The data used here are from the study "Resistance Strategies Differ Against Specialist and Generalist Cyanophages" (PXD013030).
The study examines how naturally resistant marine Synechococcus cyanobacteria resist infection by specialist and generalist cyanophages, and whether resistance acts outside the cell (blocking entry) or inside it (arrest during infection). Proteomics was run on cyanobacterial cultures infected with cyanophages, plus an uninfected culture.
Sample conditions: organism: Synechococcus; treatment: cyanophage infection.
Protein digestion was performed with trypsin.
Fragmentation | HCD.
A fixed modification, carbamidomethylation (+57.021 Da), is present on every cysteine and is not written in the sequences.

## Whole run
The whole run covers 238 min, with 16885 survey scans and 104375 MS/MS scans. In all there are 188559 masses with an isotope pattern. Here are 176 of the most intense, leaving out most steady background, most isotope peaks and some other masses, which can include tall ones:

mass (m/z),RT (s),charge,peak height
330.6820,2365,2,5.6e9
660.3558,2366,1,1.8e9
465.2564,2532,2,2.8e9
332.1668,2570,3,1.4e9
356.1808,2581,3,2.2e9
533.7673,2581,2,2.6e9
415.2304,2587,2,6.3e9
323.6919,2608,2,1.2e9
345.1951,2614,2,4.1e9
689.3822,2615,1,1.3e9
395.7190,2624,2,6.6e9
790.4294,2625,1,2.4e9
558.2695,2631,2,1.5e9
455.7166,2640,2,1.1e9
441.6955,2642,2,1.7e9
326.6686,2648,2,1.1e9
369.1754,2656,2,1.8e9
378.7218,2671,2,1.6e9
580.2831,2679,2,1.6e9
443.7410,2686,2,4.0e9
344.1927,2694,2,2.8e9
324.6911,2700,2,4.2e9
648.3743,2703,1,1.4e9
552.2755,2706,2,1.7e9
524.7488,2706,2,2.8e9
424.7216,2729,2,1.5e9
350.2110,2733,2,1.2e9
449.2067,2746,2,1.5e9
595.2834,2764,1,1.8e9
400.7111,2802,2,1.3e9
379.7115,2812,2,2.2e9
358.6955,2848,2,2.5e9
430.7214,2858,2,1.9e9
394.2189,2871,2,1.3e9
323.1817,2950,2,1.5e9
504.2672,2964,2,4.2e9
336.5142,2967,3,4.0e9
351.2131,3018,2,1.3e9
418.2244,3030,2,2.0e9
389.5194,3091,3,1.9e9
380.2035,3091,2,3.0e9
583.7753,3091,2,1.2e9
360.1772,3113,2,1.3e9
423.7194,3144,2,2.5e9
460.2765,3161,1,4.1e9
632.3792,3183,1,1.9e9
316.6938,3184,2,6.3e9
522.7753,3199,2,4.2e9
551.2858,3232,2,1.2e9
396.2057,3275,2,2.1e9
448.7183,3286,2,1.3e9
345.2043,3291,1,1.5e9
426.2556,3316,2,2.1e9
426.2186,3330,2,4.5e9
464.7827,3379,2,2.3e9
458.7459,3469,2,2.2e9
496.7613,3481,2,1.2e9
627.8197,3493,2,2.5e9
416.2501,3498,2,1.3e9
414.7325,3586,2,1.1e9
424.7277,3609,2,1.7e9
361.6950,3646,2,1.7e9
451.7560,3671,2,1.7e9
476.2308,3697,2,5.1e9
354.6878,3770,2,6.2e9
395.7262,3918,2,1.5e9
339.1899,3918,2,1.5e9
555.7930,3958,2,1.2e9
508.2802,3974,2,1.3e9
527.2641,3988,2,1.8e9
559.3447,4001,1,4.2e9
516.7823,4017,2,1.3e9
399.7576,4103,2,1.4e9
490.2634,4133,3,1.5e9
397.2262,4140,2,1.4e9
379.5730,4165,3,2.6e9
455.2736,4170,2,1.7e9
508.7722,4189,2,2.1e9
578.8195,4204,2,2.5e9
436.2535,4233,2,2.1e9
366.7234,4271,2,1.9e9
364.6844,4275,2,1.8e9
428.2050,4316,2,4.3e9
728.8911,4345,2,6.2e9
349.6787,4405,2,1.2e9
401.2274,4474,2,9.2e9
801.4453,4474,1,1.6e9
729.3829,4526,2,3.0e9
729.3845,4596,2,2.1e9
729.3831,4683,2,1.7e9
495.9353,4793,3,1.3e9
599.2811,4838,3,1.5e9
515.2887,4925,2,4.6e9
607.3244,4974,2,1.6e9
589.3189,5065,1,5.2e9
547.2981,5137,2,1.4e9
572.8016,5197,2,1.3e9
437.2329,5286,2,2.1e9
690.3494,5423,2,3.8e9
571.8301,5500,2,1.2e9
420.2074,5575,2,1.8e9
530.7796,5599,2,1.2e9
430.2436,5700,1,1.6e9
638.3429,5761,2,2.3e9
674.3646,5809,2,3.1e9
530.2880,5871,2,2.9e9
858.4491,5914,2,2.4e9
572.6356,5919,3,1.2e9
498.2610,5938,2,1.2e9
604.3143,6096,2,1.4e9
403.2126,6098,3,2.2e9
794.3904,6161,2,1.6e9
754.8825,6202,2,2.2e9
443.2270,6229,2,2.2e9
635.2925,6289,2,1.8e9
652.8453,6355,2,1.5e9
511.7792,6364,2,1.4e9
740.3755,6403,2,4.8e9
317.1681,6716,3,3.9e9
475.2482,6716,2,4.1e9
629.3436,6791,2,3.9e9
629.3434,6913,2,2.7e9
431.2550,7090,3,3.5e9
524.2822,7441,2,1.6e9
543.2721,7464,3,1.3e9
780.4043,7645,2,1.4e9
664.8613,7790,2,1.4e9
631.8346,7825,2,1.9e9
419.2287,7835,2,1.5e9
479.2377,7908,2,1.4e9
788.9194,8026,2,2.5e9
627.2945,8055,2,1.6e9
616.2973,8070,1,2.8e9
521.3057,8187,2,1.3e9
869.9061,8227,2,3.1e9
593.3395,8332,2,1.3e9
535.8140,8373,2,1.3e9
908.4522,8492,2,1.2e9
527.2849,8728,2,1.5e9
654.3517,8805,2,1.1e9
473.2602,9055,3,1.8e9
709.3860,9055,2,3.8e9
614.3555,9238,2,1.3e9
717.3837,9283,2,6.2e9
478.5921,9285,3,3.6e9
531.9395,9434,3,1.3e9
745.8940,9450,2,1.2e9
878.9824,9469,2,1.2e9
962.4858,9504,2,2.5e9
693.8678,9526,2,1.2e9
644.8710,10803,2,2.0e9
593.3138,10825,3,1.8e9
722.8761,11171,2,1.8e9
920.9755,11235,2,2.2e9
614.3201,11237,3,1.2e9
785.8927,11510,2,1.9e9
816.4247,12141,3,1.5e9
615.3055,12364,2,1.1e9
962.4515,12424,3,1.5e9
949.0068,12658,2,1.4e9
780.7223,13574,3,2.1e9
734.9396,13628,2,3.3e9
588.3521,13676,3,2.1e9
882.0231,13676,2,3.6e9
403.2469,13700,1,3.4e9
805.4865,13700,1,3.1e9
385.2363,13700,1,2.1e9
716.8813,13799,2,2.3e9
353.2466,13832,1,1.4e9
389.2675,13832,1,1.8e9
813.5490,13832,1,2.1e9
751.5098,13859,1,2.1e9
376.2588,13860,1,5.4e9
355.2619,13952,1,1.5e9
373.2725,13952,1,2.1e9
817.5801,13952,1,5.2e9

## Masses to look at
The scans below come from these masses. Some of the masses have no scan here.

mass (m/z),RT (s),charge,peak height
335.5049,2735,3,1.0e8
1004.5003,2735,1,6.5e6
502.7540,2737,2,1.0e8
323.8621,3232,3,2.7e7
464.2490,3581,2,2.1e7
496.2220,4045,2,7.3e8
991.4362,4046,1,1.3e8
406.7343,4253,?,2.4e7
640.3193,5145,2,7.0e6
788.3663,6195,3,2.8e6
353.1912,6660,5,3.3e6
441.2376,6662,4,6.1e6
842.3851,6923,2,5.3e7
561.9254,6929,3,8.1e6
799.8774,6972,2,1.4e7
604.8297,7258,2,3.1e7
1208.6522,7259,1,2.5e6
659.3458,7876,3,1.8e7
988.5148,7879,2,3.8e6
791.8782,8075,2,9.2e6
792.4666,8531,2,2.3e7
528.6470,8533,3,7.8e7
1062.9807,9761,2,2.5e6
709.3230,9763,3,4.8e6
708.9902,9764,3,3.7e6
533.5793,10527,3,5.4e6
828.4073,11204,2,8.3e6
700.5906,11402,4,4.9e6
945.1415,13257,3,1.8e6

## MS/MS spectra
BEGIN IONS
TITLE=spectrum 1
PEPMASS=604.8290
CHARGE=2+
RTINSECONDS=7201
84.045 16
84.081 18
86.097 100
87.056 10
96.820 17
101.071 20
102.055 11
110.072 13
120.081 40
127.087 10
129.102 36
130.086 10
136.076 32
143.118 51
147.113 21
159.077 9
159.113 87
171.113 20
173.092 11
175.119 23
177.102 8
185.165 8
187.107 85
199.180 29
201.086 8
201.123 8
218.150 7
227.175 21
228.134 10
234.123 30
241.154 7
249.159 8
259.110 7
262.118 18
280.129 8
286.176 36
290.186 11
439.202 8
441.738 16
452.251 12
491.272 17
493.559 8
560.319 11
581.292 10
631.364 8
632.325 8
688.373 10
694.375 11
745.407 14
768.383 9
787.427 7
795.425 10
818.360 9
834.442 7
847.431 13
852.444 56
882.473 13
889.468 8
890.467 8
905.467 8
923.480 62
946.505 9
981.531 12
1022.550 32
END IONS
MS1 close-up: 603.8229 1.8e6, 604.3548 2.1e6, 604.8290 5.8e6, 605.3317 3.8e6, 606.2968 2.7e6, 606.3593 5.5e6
Rank 1: SVVAGTIEFSAK [near certain, 99%]
Matched peaks:
84.045	immonium E-H2O
84.081	immonium K-NH3
86.097	immonium L/I
102.055	immonium E
120.081	immonium F
129.102	y1-H2O+
130.086	y1-NH3+
143.118	VA-CO internal
147.113	y1+
159.077	GT internal
159.113	a2+
171.113	VA internal
187.107	b2+
201.123	y2-NH3+
218.150	y2+
228.134	VAG internal
286.176	b3+
452.251	y4+
581.292	y5+
694.375	y6+
795.425	y7+
834.442	y8-H2O+
852.444	y8+
905.467	y9-H2O+
923.480	y9+
1022.550	y10+

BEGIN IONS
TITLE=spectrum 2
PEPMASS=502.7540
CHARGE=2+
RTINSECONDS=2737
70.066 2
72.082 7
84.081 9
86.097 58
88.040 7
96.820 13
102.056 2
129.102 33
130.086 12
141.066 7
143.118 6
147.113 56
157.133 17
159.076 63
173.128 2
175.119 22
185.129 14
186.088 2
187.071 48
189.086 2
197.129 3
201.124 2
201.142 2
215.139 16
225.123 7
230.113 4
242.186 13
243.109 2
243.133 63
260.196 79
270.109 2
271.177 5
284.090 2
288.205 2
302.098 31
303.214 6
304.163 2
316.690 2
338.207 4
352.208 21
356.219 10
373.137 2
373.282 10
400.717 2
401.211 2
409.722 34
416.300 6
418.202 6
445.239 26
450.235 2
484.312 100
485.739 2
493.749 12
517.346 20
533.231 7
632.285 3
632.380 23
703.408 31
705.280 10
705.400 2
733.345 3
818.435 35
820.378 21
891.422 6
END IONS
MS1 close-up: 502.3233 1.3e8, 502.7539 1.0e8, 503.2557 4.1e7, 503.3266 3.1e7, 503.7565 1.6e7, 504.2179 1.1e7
Rank 1: DADADTLKR [near certain, 99%]
Matched peaks:
84.081	immonium K-NH3
86.097	immonium L/I
88.040	a1+
159.076	a2+
175.119	y1+
187.071	b2+
197.129	TL-H2O internal
215.139	TL internal
242.186	LK internal
284.090	b3-H2O+
302.098	b3+
303.214	y2+
316.690	y5++
352.208	y6++
373.137	b4+
400.717	y7-H2O++
401.211	y7-NH3++
409.722	y7++
416.300	y3+
445.239	y8++
493.749	precursor-H2O++
517.346	y4+
703.408	y6+
818.435	y7+

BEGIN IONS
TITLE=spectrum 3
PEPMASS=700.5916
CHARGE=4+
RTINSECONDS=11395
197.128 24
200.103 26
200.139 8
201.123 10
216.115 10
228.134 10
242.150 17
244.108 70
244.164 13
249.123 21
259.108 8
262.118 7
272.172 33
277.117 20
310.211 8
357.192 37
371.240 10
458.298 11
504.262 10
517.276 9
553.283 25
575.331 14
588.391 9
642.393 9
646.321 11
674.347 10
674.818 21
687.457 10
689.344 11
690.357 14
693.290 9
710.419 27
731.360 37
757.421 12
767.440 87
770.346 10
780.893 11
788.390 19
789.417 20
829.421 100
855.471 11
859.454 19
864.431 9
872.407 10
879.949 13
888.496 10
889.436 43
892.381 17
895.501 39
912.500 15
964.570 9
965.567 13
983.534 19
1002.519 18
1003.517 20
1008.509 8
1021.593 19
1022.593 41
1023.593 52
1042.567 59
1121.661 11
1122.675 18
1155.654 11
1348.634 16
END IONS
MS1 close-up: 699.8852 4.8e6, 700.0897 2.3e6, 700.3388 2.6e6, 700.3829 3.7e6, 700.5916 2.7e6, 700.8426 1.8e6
Rank 1: AQFGIEMDFTPVIGCQDVVDYHKK selected as M+2 [near certain, 99%]
Matched peaks:
200.103	b2+
310.211	PVI internal
517.276	b5+
553.283	y14+++
575.331	y4+
646.321	b6+
674.818	y11++
690.357	y5+
731.360	y12++
780.893	y13++
789.417	y6+
829.421	y14++
879.949	y15++
888.496	y7+
892.381	b8+
1003.517	y8+
1348.634	y11+

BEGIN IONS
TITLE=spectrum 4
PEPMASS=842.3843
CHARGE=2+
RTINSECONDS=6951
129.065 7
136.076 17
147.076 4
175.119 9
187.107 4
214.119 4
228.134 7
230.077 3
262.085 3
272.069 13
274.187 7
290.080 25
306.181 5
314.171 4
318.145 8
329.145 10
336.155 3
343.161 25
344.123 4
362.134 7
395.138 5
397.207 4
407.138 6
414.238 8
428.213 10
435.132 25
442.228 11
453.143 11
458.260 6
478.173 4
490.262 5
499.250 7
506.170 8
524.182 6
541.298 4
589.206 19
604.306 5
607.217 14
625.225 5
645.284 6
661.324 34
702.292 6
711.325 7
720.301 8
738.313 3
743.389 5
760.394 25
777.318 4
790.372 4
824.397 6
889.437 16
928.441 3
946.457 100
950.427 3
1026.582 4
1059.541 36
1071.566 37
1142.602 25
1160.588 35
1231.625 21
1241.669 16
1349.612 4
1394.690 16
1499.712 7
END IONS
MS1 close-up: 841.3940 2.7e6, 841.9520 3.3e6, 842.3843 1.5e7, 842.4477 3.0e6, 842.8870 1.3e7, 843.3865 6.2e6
Rank 1: ECYATLGEVGNSEVR [near certain, 99%]
Matched peaks:
136.076	immonium Y
175.119	y1+
262.085	a2+
272.069	b2-H2O+
274.187	y2+
290.080	b2+
318.145	YAT-H2O internal
336.155	YAT internal
343.161	GEVG internal
395.138	CYA internal
435.132	b3-H2O+
453.143	b3+
490.262	y4+
506.170	b4-H2O+
524.182	b4+
604.306	y5+
607.217	b5-H2O+
625.225	b5+
661.324	y6+
720.301	b6-H2O+
738.313	b6+
760.394	y7+
777.318	b7-H2O+
889.437	y8+
928.441	y9-H2O+
946.457	y9+
1059.541	y10+
1160.588	y11+
1231.625	y12+
1394.690	y13+

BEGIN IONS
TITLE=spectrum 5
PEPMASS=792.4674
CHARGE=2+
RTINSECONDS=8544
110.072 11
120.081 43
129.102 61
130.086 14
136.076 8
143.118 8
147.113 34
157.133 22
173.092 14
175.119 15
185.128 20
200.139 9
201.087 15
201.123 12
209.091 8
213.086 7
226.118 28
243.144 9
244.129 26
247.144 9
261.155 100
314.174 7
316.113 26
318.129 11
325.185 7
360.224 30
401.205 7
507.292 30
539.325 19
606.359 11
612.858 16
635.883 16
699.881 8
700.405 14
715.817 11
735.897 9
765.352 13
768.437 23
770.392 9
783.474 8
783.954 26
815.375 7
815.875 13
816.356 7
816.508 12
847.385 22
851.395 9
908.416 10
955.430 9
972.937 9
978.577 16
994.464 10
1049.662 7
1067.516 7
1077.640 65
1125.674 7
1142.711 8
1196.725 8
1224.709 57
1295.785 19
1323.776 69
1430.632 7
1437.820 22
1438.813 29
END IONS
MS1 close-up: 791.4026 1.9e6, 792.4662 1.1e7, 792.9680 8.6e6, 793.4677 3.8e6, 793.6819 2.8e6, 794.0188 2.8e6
Rank 1: ALEQGLRPIVFVNK [near certain, 99%]
Matched peaks:
120.081	immonium F
129.102	y1-H2O+
130.086	y1-NH3+
147.113	y1+
157.133	a2+
185.128	b2+
243.144	y2-H2O+
244.129	y2-NH3+
247.144	VF internal
261.155	y2+
314.174	b3+
360.224	y3+
507.292	y4+
539.325	b10++
606.359	y5+
612.858	b11++
635.883	y11++
700.405	y12++
768.437	b7+
783.954	precursor-NH3++
978.577	b9+
1077.640	b10+
1125.674	y10-NH3+
1142.711	y10+
1224.709	b11+
1295.785	a12+
1323.776	b12+
1437.820	b13+
1438.813	b13+ M+1

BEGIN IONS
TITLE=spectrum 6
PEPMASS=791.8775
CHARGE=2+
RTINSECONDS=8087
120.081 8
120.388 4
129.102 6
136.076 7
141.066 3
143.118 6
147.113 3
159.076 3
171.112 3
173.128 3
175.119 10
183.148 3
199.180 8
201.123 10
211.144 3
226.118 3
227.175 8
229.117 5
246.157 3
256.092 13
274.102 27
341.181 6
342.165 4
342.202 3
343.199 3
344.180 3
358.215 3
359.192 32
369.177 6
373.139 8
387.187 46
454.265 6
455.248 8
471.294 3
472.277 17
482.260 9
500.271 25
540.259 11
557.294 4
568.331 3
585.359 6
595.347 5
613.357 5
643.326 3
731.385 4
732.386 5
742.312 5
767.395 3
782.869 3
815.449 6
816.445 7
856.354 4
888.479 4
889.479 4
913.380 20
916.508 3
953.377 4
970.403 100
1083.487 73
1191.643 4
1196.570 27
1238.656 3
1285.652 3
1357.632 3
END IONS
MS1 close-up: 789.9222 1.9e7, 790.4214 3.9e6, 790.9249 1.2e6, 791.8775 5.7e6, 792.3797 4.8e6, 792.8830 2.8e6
Rank 1: GTDIILGGNSDYMAR [near certain, 99%]
Matched peaks:
136.076	immonium Y
141.066	b2-H2O+
143.118	LG-CO internal
159.076	b2+
171.112	LG internal
175.119	y1+
199.180	II-CO internal
201.123	DI-CO internal
227.175	II internal
229.117	DI internal
246.157	y2+
256.092	b3-H2O+
274.102	b3+
342.202	DII internal
359.192	a4+
369.177	b4-H2O+
387.187	b4+
472.277	a5+
482.260	b5-H2O+
500.271	b5+
540.259	y4+
585.359	a6+
595.347	b6-H2O+
613.357	b6+
742.312	y6+
782.869	precursor-H2O++
856.354	y7+
913.380	y8+
953.377	y9-NH3+
970.403	y9+
1083.487	y10+
1196.570	y11+

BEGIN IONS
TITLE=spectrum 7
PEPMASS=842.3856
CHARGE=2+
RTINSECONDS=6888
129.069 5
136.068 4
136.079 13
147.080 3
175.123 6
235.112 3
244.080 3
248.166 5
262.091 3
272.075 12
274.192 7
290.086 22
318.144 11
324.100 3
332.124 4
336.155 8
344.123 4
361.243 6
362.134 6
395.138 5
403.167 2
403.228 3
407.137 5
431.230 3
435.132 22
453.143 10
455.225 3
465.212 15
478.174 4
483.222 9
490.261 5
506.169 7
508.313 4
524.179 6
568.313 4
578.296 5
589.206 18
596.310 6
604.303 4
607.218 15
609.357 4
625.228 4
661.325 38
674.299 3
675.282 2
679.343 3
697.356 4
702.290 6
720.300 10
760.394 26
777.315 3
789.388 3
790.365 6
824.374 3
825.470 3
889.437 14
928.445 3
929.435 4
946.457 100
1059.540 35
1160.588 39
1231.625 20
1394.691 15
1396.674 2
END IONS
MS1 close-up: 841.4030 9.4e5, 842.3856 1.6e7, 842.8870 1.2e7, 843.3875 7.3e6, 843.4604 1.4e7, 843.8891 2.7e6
Same precursor as scan 4. Recurring here: that scan's y6+, y7+, y8+, y9+, y10+, y11+, y12+ and y13+.
Rank 1: ECYATLGEVGNSEVR [near certain, 99%]
Matched peaks:
318.144	YAT-H2O internal
324.100	CY internal
336.155	YAT internal
395.138	CYA internal
403.228	y3+
435.132	b3-H2O+
453.143	b3+
490.261	y4+
506.169	b4-H2O+
524.179	b4+
604.303	y5+
607.218	b5-H2O+
625.228	b5+
661.325	y6+
720.300	b6-H2O+
760.394	y7+
777.315	b7-H2O+
889.437	y8+
928.445	y9-H2O+
929.435	y9-NH3+
946.457	y9+
1059.540	y10+
1160.588	y11+
1231.625	y12+
1394.691	y13+

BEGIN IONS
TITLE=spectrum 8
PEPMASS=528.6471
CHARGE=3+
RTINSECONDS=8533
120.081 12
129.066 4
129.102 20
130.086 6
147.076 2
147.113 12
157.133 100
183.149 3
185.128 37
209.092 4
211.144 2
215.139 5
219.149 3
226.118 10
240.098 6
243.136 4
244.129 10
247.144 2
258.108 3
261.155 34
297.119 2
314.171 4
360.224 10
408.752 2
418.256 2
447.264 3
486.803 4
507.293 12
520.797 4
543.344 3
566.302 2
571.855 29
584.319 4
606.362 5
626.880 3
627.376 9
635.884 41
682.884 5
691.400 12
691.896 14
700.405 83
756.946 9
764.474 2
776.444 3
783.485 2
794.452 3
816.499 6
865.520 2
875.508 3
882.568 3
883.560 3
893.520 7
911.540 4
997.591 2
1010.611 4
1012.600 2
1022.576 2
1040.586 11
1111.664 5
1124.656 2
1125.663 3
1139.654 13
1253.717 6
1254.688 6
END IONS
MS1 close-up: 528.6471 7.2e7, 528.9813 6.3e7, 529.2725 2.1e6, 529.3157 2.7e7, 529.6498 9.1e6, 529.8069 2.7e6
Same neutral mass as scan 5, in a different charge state and at about the same time. The peaks in common include that scan's b3+, y1+, y2+, y3+, y4+, y5+, y11++ and y12++.
Rank 1: ALEQGLRPIVFVNK [near certain, 99%]
Matched peaks:
120.081	immonium F
129.102	y1-H2O+
130.086	y1-NH3+
147.113	y1+
157.133	a2+
183.149	PI-CO internal
185.128	b2+
211.144	PI internal
215.139	LE-CO internal
219.149	VF-CO internal
240.098	EQ-H2O internal
243.136	LE internal
244.129	y2-NH3+
247.144	VF internal
258.108	EQ internal
261.155	y2+
314.171	b3+
360.224	y3+
408.752	y7++
486.803	y8++
507.293	y4+
543.344	y9++
571.855	y10++
606.362	y5+
627.376	y11-NH3++
635.884	y11++
691.400	y12-H2O++
691.896	y12-NH3++
700.405	y12++
756.946	y13++
816.499	y7+

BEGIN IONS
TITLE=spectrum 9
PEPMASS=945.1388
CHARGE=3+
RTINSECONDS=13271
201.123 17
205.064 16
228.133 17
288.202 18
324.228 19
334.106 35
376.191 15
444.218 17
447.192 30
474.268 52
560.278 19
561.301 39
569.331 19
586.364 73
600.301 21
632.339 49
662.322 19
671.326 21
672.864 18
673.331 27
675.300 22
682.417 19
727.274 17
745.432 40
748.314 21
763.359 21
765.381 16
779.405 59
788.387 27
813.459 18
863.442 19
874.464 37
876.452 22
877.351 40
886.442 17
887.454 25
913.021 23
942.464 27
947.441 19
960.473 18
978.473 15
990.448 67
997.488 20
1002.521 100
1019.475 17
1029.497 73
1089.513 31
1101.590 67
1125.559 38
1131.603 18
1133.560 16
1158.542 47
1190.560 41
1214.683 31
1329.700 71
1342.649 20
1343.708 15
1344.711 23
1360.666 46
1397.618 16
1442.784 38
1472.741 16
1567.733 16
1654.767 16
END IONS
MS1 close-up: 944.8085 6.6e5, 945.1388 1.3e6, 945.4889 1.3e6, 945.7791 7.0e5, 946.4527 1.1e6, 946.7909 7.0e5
Rank 1: MRP[Oxidation]GDVLTIDGTSIGLTVLEDDAASGGR selected as M+1 [toss-up, 45%] / M[Oxidation]RPGDVLTIDGTSIGLTVLEDDAASGGR selected as M+1 [toss-up, 45%]
Matched peaks under the best match:
376.191	y4+
671.326	b13-H2O++
748.314	y8+
765.381	b15++
863.442	b17-H2O++
877.351	y9+
886.442	b8+
887.454	b8+ M+1
990.448	y10+
1089.513	y11+
1190.560	y12+
1360.666	y14+
1472.741	b14+

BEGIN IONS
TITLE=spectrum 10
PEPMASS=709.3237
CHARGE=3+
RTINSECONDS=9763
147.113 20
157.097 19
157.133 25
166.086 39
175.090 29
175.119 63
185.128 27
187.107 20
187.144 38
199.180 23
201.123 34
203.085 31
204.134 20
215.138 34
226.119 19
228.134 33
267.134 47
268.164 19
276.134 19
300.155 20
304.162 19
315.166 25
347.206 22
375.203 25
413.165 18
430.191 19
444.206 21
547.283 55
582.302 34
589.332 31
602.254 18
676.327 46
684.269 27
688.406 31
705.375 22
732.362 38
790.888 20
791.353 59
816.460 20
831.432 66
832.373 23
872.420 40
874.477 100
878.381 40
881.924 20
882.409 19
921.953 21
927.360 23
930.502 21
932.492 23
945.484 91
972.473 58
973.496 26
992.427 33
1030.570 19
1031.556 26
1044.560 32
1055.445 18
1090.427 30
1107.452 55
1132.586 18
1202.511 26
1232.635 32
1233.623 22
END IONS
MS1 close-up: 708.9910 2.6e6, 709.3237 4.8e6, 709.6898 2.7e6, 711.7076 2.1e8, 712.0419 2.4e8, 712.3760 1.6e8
Rank 1: AMAQSMLTALDNSDEGSVER selected as M+1 [very likely, 90%]
Matched peaks:
175.090	a2+
175.119	y1+
203.085	b2+
300.155	ALD internal
304.162	y2+
430.191	LDNS internal
547.283	y5+
676.327	y6+
791.353	y7+
878.381	y8+
992.427	y9+
1090.427	y10-NH3+
1107.452	y10+

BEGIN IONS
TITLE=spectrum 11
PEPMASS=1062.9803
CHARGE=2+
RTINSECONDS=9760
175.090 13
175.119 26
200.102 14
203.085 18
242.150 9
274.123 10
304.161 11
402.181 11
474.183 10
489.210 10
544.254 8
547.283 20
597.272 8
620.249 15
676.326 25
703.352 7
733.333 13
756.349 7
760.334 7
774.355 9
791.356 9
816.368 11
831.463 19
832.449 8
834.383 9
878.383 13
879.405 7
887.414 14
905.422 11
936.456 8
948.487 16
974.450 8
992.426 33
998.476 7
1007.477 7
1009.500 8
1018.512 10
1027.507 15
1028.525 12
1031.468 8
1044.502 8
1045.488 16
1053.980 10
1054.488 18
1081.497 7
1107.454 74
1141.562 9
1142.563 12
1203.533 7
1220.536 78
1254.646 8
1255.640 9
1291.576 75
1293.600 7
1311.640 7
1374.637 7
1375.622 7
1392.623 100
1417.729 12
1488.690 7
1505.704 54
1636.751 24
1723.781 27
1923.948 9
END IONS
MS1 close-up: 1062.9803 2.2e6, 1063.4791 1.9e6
Rank 1: AMAQSMLTALDNSDEGSVER [near certain, 99%]
Matched peaks:
175.090	a2+
175.119	y1+
200.102	AQ internal
203.085	b2+
274.123	b3+
304.161	y2+
402.181	b4+
489.210	b5+
547.283	y5+
620.249	b6+
676.326	y6+
733.333	b7+
791.356	y7+
816.368	b8-H2O+
834.383	b8+
878.383	y8+
887.414	b9-H2O+
905.422	b9+
992.426	y9+
1018.512	b10+
1053.980	precursor-H2O++
1054.488	precursor-H2O++ M+1
1107.454	y10+
1220.536	y11+
1291.576	y12+
1392.623	y13+
1488.690	y14-NH3+
1505.704	y14+
1636.751	y15+
1723.781	y16+

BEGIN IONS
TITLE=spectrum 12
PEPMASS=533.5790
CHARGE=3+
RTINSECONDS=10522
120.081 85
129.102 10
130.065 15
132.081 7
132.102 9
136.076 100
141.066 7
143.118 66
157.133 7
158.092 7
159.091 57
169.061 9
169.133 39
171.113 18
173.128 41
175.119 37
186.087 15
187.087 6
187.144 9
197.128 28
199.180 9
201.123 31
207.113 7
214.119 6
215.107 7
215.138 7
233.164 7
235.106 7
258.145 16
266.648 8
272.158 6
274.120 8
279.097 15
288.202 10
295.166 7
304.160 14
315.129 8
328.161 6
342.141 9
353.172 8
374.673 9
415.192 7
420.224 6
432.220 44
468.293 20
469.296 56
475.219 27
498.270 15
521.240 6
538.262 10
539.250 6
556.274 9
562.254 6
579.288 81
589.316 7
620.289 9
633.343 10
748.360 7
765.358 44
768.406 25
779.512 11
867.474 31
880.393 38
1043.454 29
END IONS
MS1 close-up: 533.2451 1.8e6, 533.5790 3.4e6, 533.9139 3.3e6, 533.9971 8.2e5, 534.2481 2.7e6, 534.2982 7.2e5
Rank 1: ANSSPVYDWFQER [near certain, 99%]
Matched peaks:
120.081	immonium F
136.076	immonium Y
158.092	a2+
159.091	immonium W
169.061	b2-NH3+
169.133	PV-CO internal
175.119	y1+
186.087	b2+
197.128	PV internal
279.097	YD internal
304.160	y2+
342.141	b4-H2O+
374.673	y5-NH3++
415.192	y3-NH3+
432.220	y3+
475.219	PVYD internal
538.262	b6-H2O+
539.250	b6-NH3+
556.274	b6+
562.254	y4-NH3+
579.288	y4+
620.289	y9++
765.358	y5+
880.393	y6+
1043.454	y7+

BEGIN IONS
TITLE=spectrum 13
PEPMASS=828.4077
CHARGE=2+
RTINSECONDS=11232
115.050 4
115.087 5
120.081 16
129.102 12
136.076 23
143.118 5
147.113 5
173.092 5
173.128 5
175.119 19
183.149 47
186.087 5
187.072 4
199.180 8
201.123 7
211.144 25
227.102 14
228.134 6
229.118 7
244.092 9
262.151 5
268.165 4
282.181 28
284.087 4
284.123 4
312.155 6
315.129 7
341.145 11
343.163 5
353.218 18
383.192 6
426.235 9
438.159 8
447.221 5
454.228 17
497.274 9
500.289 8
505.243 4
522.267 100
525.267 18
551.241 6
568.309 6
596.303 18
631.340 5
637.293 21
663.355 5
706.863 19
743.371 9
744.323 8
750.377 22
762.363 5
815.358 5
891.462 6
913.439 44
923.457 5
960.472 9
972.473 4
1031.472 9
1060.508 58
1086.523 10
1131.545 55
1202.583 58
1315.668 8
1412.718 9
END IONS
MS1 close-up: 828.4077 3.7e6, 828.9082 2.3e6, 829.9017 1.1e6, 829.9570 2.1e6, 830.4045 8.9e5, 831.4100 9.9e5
Rank 1: GGEPIAAFYLDPYSR [near certain, 99%]
Matched peaks:
115.050	b2+
120.081	immonium F
136.076	immonium Y
175.119	y1+
183.149	PI-CO internal
187.072	GE internal
201.123	LD-CO internal
211.144	PI internal
227.102	EP internal
229.118	LD internal
244.092	b3+
262.151	y2+
282.181	PIA internal
284.123	GEP internal
341.145	b4+
353.218	PIAA internal
426.235	a5+
454.228	b5+
497.274	a6+
500.289	PIAAF internal
505.243	y4-NH3+
522.267	y4+
525.267	b6+
568.309	a7+
596.303	b7+
637.293	y5+
706.863	y12++
743.371	b8+
750.377	y6+
913.439	y7+
1060.508	y8+
1131.545	y9+
1202.583	y10+
1315.668	y11+
1412.718	y12+

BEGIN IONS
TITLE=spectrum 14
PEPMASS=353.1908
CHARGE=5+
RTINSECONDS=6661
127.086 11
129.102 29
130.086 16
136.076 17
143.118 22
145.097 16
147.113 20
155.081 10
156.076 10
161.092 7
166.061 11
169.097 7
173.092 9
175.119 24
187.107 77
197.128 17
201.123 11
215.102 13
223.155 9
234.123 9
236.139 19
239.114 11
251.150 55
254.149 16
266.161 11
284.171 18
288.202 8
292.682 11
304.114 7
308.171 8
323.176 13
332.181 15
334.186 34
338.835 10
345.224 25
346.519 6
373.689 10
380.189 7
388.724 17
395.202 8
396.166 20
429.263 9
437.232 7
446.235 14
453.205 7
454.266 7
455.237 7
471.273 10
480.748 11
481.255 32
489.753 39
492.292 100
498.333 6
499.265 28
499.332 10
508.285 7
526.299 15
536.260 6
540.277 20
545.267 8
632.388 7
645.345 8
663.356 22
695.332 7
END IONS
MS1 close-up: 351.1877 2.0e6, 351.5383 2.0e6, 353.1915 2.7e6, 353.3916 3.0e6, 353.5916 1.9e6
Rank 1: IHTFIATSDIHLEHK [near certain, 99%]
Matched peaks:
129.102	y1-H2O+
130.086	y1-NH3+
147.113	y1+
223.155	a2+
251.150	b2+
266.161	y2-H2O+
284.171	y2+
304.114	TSD internal
323.176	y5-H2O++
332.181	y5++
334.186	b3-H2O+
380.189	HLE internal
388.724	y6++
395.202	y3-H2O+
437.232	y7-H2O++
446.235	y7++
453.205	SDIH internal
471.273	a4+
480.748	y8-H2O++
481.255	b4-H2O+
489.753	y8++
499.265	b4+
508.285	y4-H2O+
526.299	y4+
540.277	y9++
645.345	y5-H2O+
663.356	y5+

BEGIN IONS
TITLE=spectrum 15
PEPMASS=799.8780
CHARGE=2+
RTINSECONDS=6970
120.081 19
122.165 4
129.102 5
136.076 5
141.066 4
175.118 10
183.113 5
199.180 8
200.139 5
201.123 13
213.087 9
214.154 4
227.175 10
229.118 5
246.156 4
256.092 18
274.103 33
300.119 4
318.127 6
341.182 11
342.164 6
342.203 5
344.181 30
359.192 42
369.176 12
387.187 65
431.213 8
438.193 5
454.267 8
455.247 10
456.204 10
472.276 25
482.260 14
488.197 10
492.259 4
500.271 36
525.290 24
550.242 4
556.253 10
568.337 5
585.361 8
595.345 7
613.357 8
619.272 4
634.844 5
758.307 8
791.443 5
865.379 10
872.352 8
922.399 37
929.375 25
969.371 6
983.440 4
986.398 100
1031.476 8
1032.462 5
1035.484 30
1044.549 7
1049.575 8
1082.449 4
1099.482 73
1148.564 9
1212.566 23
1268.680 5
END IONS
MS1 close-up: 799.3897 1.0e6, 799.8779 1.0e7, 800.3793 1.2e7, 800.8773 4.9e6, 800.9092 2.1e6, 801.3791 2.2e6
Compared with scan 6, the neutral mass is about 16.00 Da heavier. Recurring here: scan 6's b3+, b4+, b5+, b6+, y1+ and y2+. Moved by the same mass: scan 6's y4+ to 556.253, y6+ to 758.307, y7+ to 872.352, y8+ to 929.375, y9+ to 986.398.
Rank 1: GTDIILGGNSDYM[Oxidation]AR [near certain, 99%]
Matched peaks:
136.076	immonium Y
141.066	b2-H2O+
175.118	y1+
199.180	II-CO internal
201.123	DI-CO internal
227.175	II internal
229.118	DI internal
246.156	y2+
256.092	b3-H2O+
274.103	b3+
342.203	DII internal
359.192	a4+
369.176	b4-H2O+
387.187	b4+
472.276	a5+
482.260	b5-H2O+
492.259	y4-CH4SO+
500.271	b5+
550.242	y10++
556.253	y4+
585.361	a6+
595.345	b6-H2O+
613.357	b6+
758.307	y6+
865.379	y8-CH4SO+
872.352	y7+
922.399	y9-CH4SO+
929.375	y8+
969.371	y9-NH3+
986.398	y9+
1035.484	y10-CH4SO+
1082.449	y10-NH3+
1099.482	y10+
1148.564	y11-CH4SO+
1212.566	y11+

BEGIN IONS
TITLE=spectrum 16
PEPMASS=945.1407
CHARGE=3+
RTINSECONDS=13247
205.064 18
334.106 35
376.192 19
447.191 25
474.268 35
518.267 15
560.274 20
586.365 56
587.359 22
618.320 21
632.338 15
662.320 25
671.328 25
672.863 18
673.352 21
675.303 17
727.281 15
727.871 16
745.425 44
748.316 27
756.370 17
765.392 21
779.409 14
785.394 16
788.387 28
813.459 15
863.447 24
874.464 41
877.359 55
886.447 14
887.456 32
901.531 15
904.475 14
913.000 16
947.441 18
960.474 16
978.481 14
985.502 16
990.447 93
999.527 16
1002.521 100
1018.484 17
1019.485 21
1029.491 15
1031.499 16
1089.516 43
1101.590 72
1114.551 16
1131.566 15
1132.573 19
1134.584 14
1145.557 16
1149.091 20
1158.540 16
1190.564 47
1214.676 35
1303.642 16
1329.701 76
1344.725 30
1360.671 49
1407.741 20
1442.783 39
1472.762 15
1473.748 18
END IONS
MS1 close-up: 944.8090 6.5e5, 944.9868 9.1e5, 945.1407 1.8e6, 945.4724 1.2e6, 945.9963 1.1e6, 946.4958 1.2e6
Rank 1: MRP[Oxidation]GDVLTIDGTSIGLTVLEDDAASGGR selected as M+1 [toss-up, 55%] / M[Oxidation]RPGDVLTIDGTSIGLTVLEDDAASGGR selected as M+1 [toss-up, 45%]
Matched peaks under the best match:
376.192	y4+
518.267	y6+
671.328	b13-H2O++
727.871	b14-H2O++
748.316	y8+
756.370	b15-H2O++
765.392	b15++
785.394	b7+
863.447	b17-H2O++
877.359	y9+
886.447	b8+
887.456	b8+ M+1
990.447	y10+
999.527	b9+
1089.516	y11+
1114.551	b10+
1190.564	y12+
1303.642	y13+
1360.671	y14+
1473.748	y15+

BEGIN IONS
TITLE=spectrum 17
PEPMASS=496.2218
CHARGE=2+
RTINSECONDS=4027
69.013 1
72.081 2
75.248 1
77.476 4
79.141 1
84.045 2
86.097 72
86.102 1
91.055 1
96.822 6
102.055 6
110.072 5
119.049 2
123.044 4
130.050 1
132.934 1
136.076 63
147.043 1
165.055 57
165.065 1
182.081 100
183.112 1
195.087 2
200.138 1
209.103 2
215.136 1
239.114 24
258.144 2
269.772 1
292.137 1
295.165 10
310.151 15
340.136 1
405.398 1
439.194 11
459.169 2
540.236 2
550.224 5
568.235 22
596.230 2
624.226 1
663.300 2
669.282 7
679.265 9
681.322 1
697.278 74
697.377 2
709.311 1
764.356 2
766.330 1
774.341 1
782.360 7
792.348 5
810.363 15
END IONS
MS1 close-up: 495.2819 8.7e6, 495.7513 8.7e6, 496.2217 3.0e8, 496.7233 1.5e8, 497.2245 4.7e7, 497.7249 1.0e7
Rank 1: THAEEELY [near certain, 99%]
Matched peaks:
84.045	immonium E-H2O
86.097	immonium L/I
102.055	immonium E
110.072	immonium H
136.076	immonium Y
182.081	y1+
209.103	HA internal
239.114	b2+
292.137	b3-H2O+
295.165	y2+
310.151	b3+
340.136	b6-H2O++
439.194	b4+
459.169	AEEE internal
550.224	b5-H2O+
568.235	b5+
669.282	a6+
679.265	b6-H2O+
697.278	b6+
792.348	b7-H2O+
810.363	b7+

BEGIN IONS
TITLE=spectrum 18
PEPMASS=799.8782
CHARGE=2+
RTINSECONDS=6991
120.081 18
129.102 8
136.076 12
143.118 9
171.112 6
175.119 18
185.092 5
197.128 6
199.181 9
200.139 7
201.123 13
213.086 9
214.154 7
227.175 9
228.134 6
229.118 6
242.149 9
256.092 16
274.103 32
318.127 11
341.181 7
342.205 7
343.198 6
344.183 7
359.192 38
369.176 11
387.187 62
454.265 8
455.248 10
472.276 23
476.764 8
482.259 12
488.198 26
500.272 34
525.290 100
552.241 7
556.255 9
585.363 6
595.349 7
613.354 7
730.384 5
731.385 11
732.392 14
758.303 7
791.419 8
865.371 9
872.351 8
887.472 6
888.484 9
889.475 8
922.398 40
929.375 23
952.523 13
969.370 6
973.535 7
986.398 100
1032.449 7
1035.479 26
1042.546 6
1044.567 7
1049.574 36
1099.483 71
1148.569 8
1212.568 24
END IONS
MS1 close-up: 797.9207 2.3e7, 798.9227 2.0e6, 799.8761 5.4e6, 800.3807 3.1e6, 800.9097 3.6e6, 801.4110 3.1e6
The same precursor as scan 15 and at about the same time. Recurring here: that scan's b6+, y1+, y4+, y7+, y8+, y9+, y10+ and y11+.
Rank 1: GTDIILGGNSDYM[Oxidation]AR [near certain, 99%]
Matched peaks:
136.076	immonium Y
143.118	LG-CO internal
171.112	LG internal
175.119	y1+
199.181	II-CO internal
201.123	DI-CO internal
227.175	II internal
228.134	LGG internal
229.118	DI internal
256.092	b3-H2O+
274.103	b3+
342.205	DII internal
359.192	a4+
369.176	b4-H2O+
387.187	b4+
472.276	a5+
482.259	b5-H2O+
500.272	b5+
556.255	y4+
585.363	a6+
595.349	b6-H2O+
613.354	b6+
872.351	y7+
922.398	y9-CH4SO+
929.375	y8+
969.370	y9-NH3+
986.398	y9+
1035.479	y10-CH4SO+
1099.483	y10+
1148.569	y11-CH4SO+
1212.568	y11+

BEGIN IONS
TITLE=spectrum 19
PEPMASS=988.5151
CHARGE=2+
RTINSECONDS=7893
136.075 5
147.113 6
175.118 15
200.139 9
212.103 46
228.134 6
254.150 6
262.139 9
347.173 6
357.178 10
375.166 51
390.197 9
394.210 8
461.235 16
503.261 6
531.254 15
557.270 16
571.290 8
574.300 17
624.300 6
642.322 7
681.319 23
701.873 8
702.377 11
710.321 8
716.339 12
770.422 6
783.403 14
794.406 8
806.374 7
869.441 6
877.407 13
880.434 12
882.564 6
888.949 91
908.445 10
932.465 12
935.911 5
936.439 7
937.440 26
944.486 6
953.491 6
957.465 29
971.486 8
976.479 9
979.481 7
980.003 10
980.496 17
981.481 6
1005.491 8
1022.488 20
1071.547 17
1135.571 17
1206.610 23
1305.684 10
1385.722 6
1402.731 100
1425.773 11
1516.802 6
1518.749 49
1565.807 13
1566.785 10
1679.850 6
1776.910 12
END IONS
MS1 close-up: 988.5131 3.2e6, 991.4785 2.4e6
Rank 1: AKPNYPVALNNLGYAQDK [near certain, 99%]
Matched peaks:
136.075	immonium Y
147.113	y1+
200.139	b2+
212.103	PN internal
228.134	LN internal
262.139	y2+
375.166	PNY internal
390.197	y3+
394.210	b4-NH3+
461.235	y4+
503.261	KPNY internal
557.270	b5-NH3+
571.290	PNYPV internal
574.300	b5+
624.300	y5+
642.322	PNYPVA internal
681.319	y6+
701.873	y13++
702.377	y13++ M+1
770.422	b7+
783.403	y14++
794.406	y7+
880.434	y16-NH3++
888.949	y16++
908.445	y8+
944.486	y17-NH3++
980.003	precursor-NH3++
980.496	precursor-NH3++ M+1
1022.488	y9+
1135.571	y10+
1206.610	y11+
1305.684	y12+
1385.722	y13-NH3+
1402.731	y13+
1565.807	y14+
1679.850	y15+
1776.910	y16+

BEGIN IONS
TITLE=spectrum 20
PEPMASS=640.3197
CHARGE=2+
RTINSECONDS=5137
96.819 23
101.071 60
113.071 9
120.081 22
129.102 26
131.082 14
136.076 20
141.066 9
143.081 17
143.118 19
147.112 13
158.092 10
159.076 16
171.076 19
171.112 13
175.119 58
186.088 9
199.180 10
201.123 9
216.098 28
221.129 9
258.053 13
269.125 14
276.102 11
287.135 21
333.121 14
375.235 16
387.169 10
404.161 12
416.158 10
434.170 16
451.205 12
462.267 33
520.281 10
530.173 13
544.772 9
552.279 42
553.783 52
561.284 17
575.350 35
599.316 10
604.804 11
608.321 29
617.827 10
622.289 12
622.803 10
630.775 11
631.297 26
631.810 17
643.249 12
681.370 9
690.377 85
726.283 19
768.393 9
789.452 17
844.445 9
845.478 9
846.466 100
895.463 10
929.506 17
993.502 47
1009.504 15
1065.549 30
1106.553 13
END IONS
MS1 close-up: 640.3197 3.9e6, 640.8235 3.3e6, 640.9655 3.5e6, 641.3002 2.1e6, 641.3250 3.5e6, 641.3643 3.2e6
Rank 1: ASQM[Oxidation]GVDLSTVR [near certain, 99%]
Matched peaks:
101.071	immonium Q
131.082	a2+
141.066	b2-H2O+
158.092	y1-NH3+
159.076	b2+
175.119	y1+
201.123	LS internal
216.098	SQ internal
269.125	b3-H2O+
276.102	QM[Oxidation] internal
287.135	b3+
333.121	QM[Oxidation]G internal
375.235	y3+
416.158	b4-H2O+
434.170	b4+
462.267	y4+
552.279	y10-H2O++
561.284	y10++
575.350	y5+
604.804	y11++
608.321	precursor-CH4SO++
631.810	precursor-NH3++
690.377	y6+
789.452	y7+
846.466	y8+
929.506	y9-CH4SO+
993.502	y9+

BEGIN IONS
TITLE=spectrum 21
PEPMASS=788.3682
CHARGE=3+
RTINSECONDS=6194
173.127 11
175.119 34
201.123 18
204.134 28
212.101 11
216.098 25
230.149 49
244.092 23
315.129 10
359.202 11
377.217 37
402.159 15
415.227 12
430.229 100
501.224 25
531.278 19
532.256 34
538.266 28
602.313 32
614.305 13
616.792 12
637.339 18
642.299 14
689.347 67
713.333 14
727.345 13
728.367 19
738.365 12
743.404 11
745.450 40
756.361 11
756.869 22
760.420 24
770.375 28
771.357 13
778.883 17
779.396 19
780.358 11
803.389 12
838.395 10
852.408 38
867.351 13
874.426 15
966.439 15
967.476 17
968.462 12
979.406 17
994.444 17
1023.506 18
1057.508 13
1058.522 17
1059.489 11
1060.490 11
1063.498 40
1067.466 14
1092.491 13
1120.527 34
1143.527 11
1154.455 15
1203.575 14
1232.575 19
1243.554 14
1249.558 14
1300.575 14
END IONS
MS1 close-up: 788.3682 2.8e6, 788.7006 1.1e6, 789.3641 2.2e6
Rank 1: TKFPYTTQM[Oxidation]EGPNYSATPEGK [near certain, 99%]
Matched peaks:
204.134	y2+
212.101	PN internal
230.149	b2+
359.202	b3-H2O+
377.217	b3+
430.229	y4+
531.278	y5+
532.256	y10++
602.313	y6+
637.339	b5+
689.347	y7+
852.408	y8+
966.439	y9+
967.476	b8+
1063.498	y10+
1067.466	y19++
1120.527	y11+
1243.554	b10+
1249.558	y12+
1300.575	b11+

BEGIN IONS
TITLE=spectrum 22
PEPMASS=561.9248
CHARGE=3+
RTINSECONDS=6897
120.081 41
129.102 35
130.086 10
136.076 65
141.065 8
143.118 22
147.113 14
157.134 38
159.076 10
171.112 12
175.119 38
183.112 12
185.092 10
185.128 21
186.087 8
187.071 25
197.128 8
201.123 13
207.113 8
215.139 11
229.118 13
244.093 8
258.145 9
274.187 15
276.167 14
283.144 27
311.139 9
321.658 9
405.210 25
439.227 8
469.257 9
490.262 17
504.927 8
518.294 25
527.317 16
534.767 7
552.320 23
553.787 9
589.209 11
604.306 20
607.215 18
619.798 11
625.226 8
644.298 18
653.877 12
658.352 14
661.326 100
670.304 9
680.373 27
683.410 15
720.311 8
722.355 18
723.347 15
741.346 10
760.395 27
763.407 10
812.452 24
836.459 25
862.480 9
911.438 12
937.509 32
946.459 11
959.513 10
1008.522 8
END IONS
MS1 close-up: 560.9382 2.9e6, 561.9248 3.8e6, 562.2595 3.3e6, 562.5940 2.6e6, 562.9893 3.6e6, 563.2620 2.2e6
Same neutral mass as scan 4, at another charge. Shared peaks include that scan's b5+, y1+, y2+, y4+, y5+, y6+, y7+ and y9+.
Rank 1: ECYATLGEVGNSEVR [near certain, 99%]
Matched peaks:
136.076	immonium Y
175.119	y1+
274.187	y2+
490.262	y4+
604.306	y5+
607.215	b5-H2O+
625.226	b5+
644.298	y6-NH3+
661.326	y6+
760.395	y7+
946.459	y9+

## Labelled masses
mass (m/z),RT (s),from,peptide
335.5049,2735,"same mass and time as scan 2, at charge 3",DADADTLKR
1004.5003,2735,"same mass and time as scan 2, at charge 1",DADADTLKR
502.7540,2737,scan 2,DADADTLKR
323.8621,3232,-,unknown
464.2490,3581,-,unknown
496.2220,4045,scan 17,THAEEELY
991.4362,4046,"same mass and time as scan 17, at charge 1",THAEEELY
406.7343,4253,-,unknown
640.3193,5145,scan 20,ASQM[Oxidation]GVDLSTVR
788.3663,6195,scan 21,TKFPYTTQM[Oxidation]EGPNYSATPEGK
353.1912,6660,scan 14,IHTFIATSDIHLEHK
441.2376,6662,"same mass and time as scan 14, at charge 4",IHTFIATSDIHLEHK
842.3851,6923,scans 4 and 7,ECYATLGEVGNSEVR
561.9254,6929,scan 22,ECYATLGEVGNSEVR
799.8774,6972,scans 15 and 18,GTDIILGGNSDYM[Oxidation]AR
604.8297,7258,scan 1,SVVAGTIEFSAK
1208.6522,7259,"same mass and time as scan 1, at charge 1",SVVAGTIEFSAK
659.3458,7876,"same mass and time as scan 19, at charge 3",AKPNYPVALNNLGYAQDK
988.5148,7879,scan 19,AKPNYPVALNNLGYAQDK
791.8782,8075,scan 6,GTDIILGGNSDYMAR
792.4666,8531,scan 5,ALEQGLRPIVFVNK
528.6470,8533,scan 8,ALEQGLRPIVFVNK
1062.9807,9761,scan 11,AMAQSMLTALDNSDEGSVER
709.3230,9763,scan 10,AMAQSMLTALDNSDEGSVER selected as M+1
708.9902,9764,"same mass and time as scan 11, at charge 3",AMAQSMLTALDNSDEGSVER
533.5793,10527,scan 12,ANSSPVYDWFQER
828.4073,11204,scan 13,GGEPIAAFYLDPYSR
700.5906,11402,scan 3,AQFGIEMDFTPVIGCQDVVDYHKK selected as M+2
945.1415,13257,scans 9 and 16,MRP[Oxidation]GDVLTIDGTSIGLTVLEDDAASGGR selected as M+1 (site uncertain)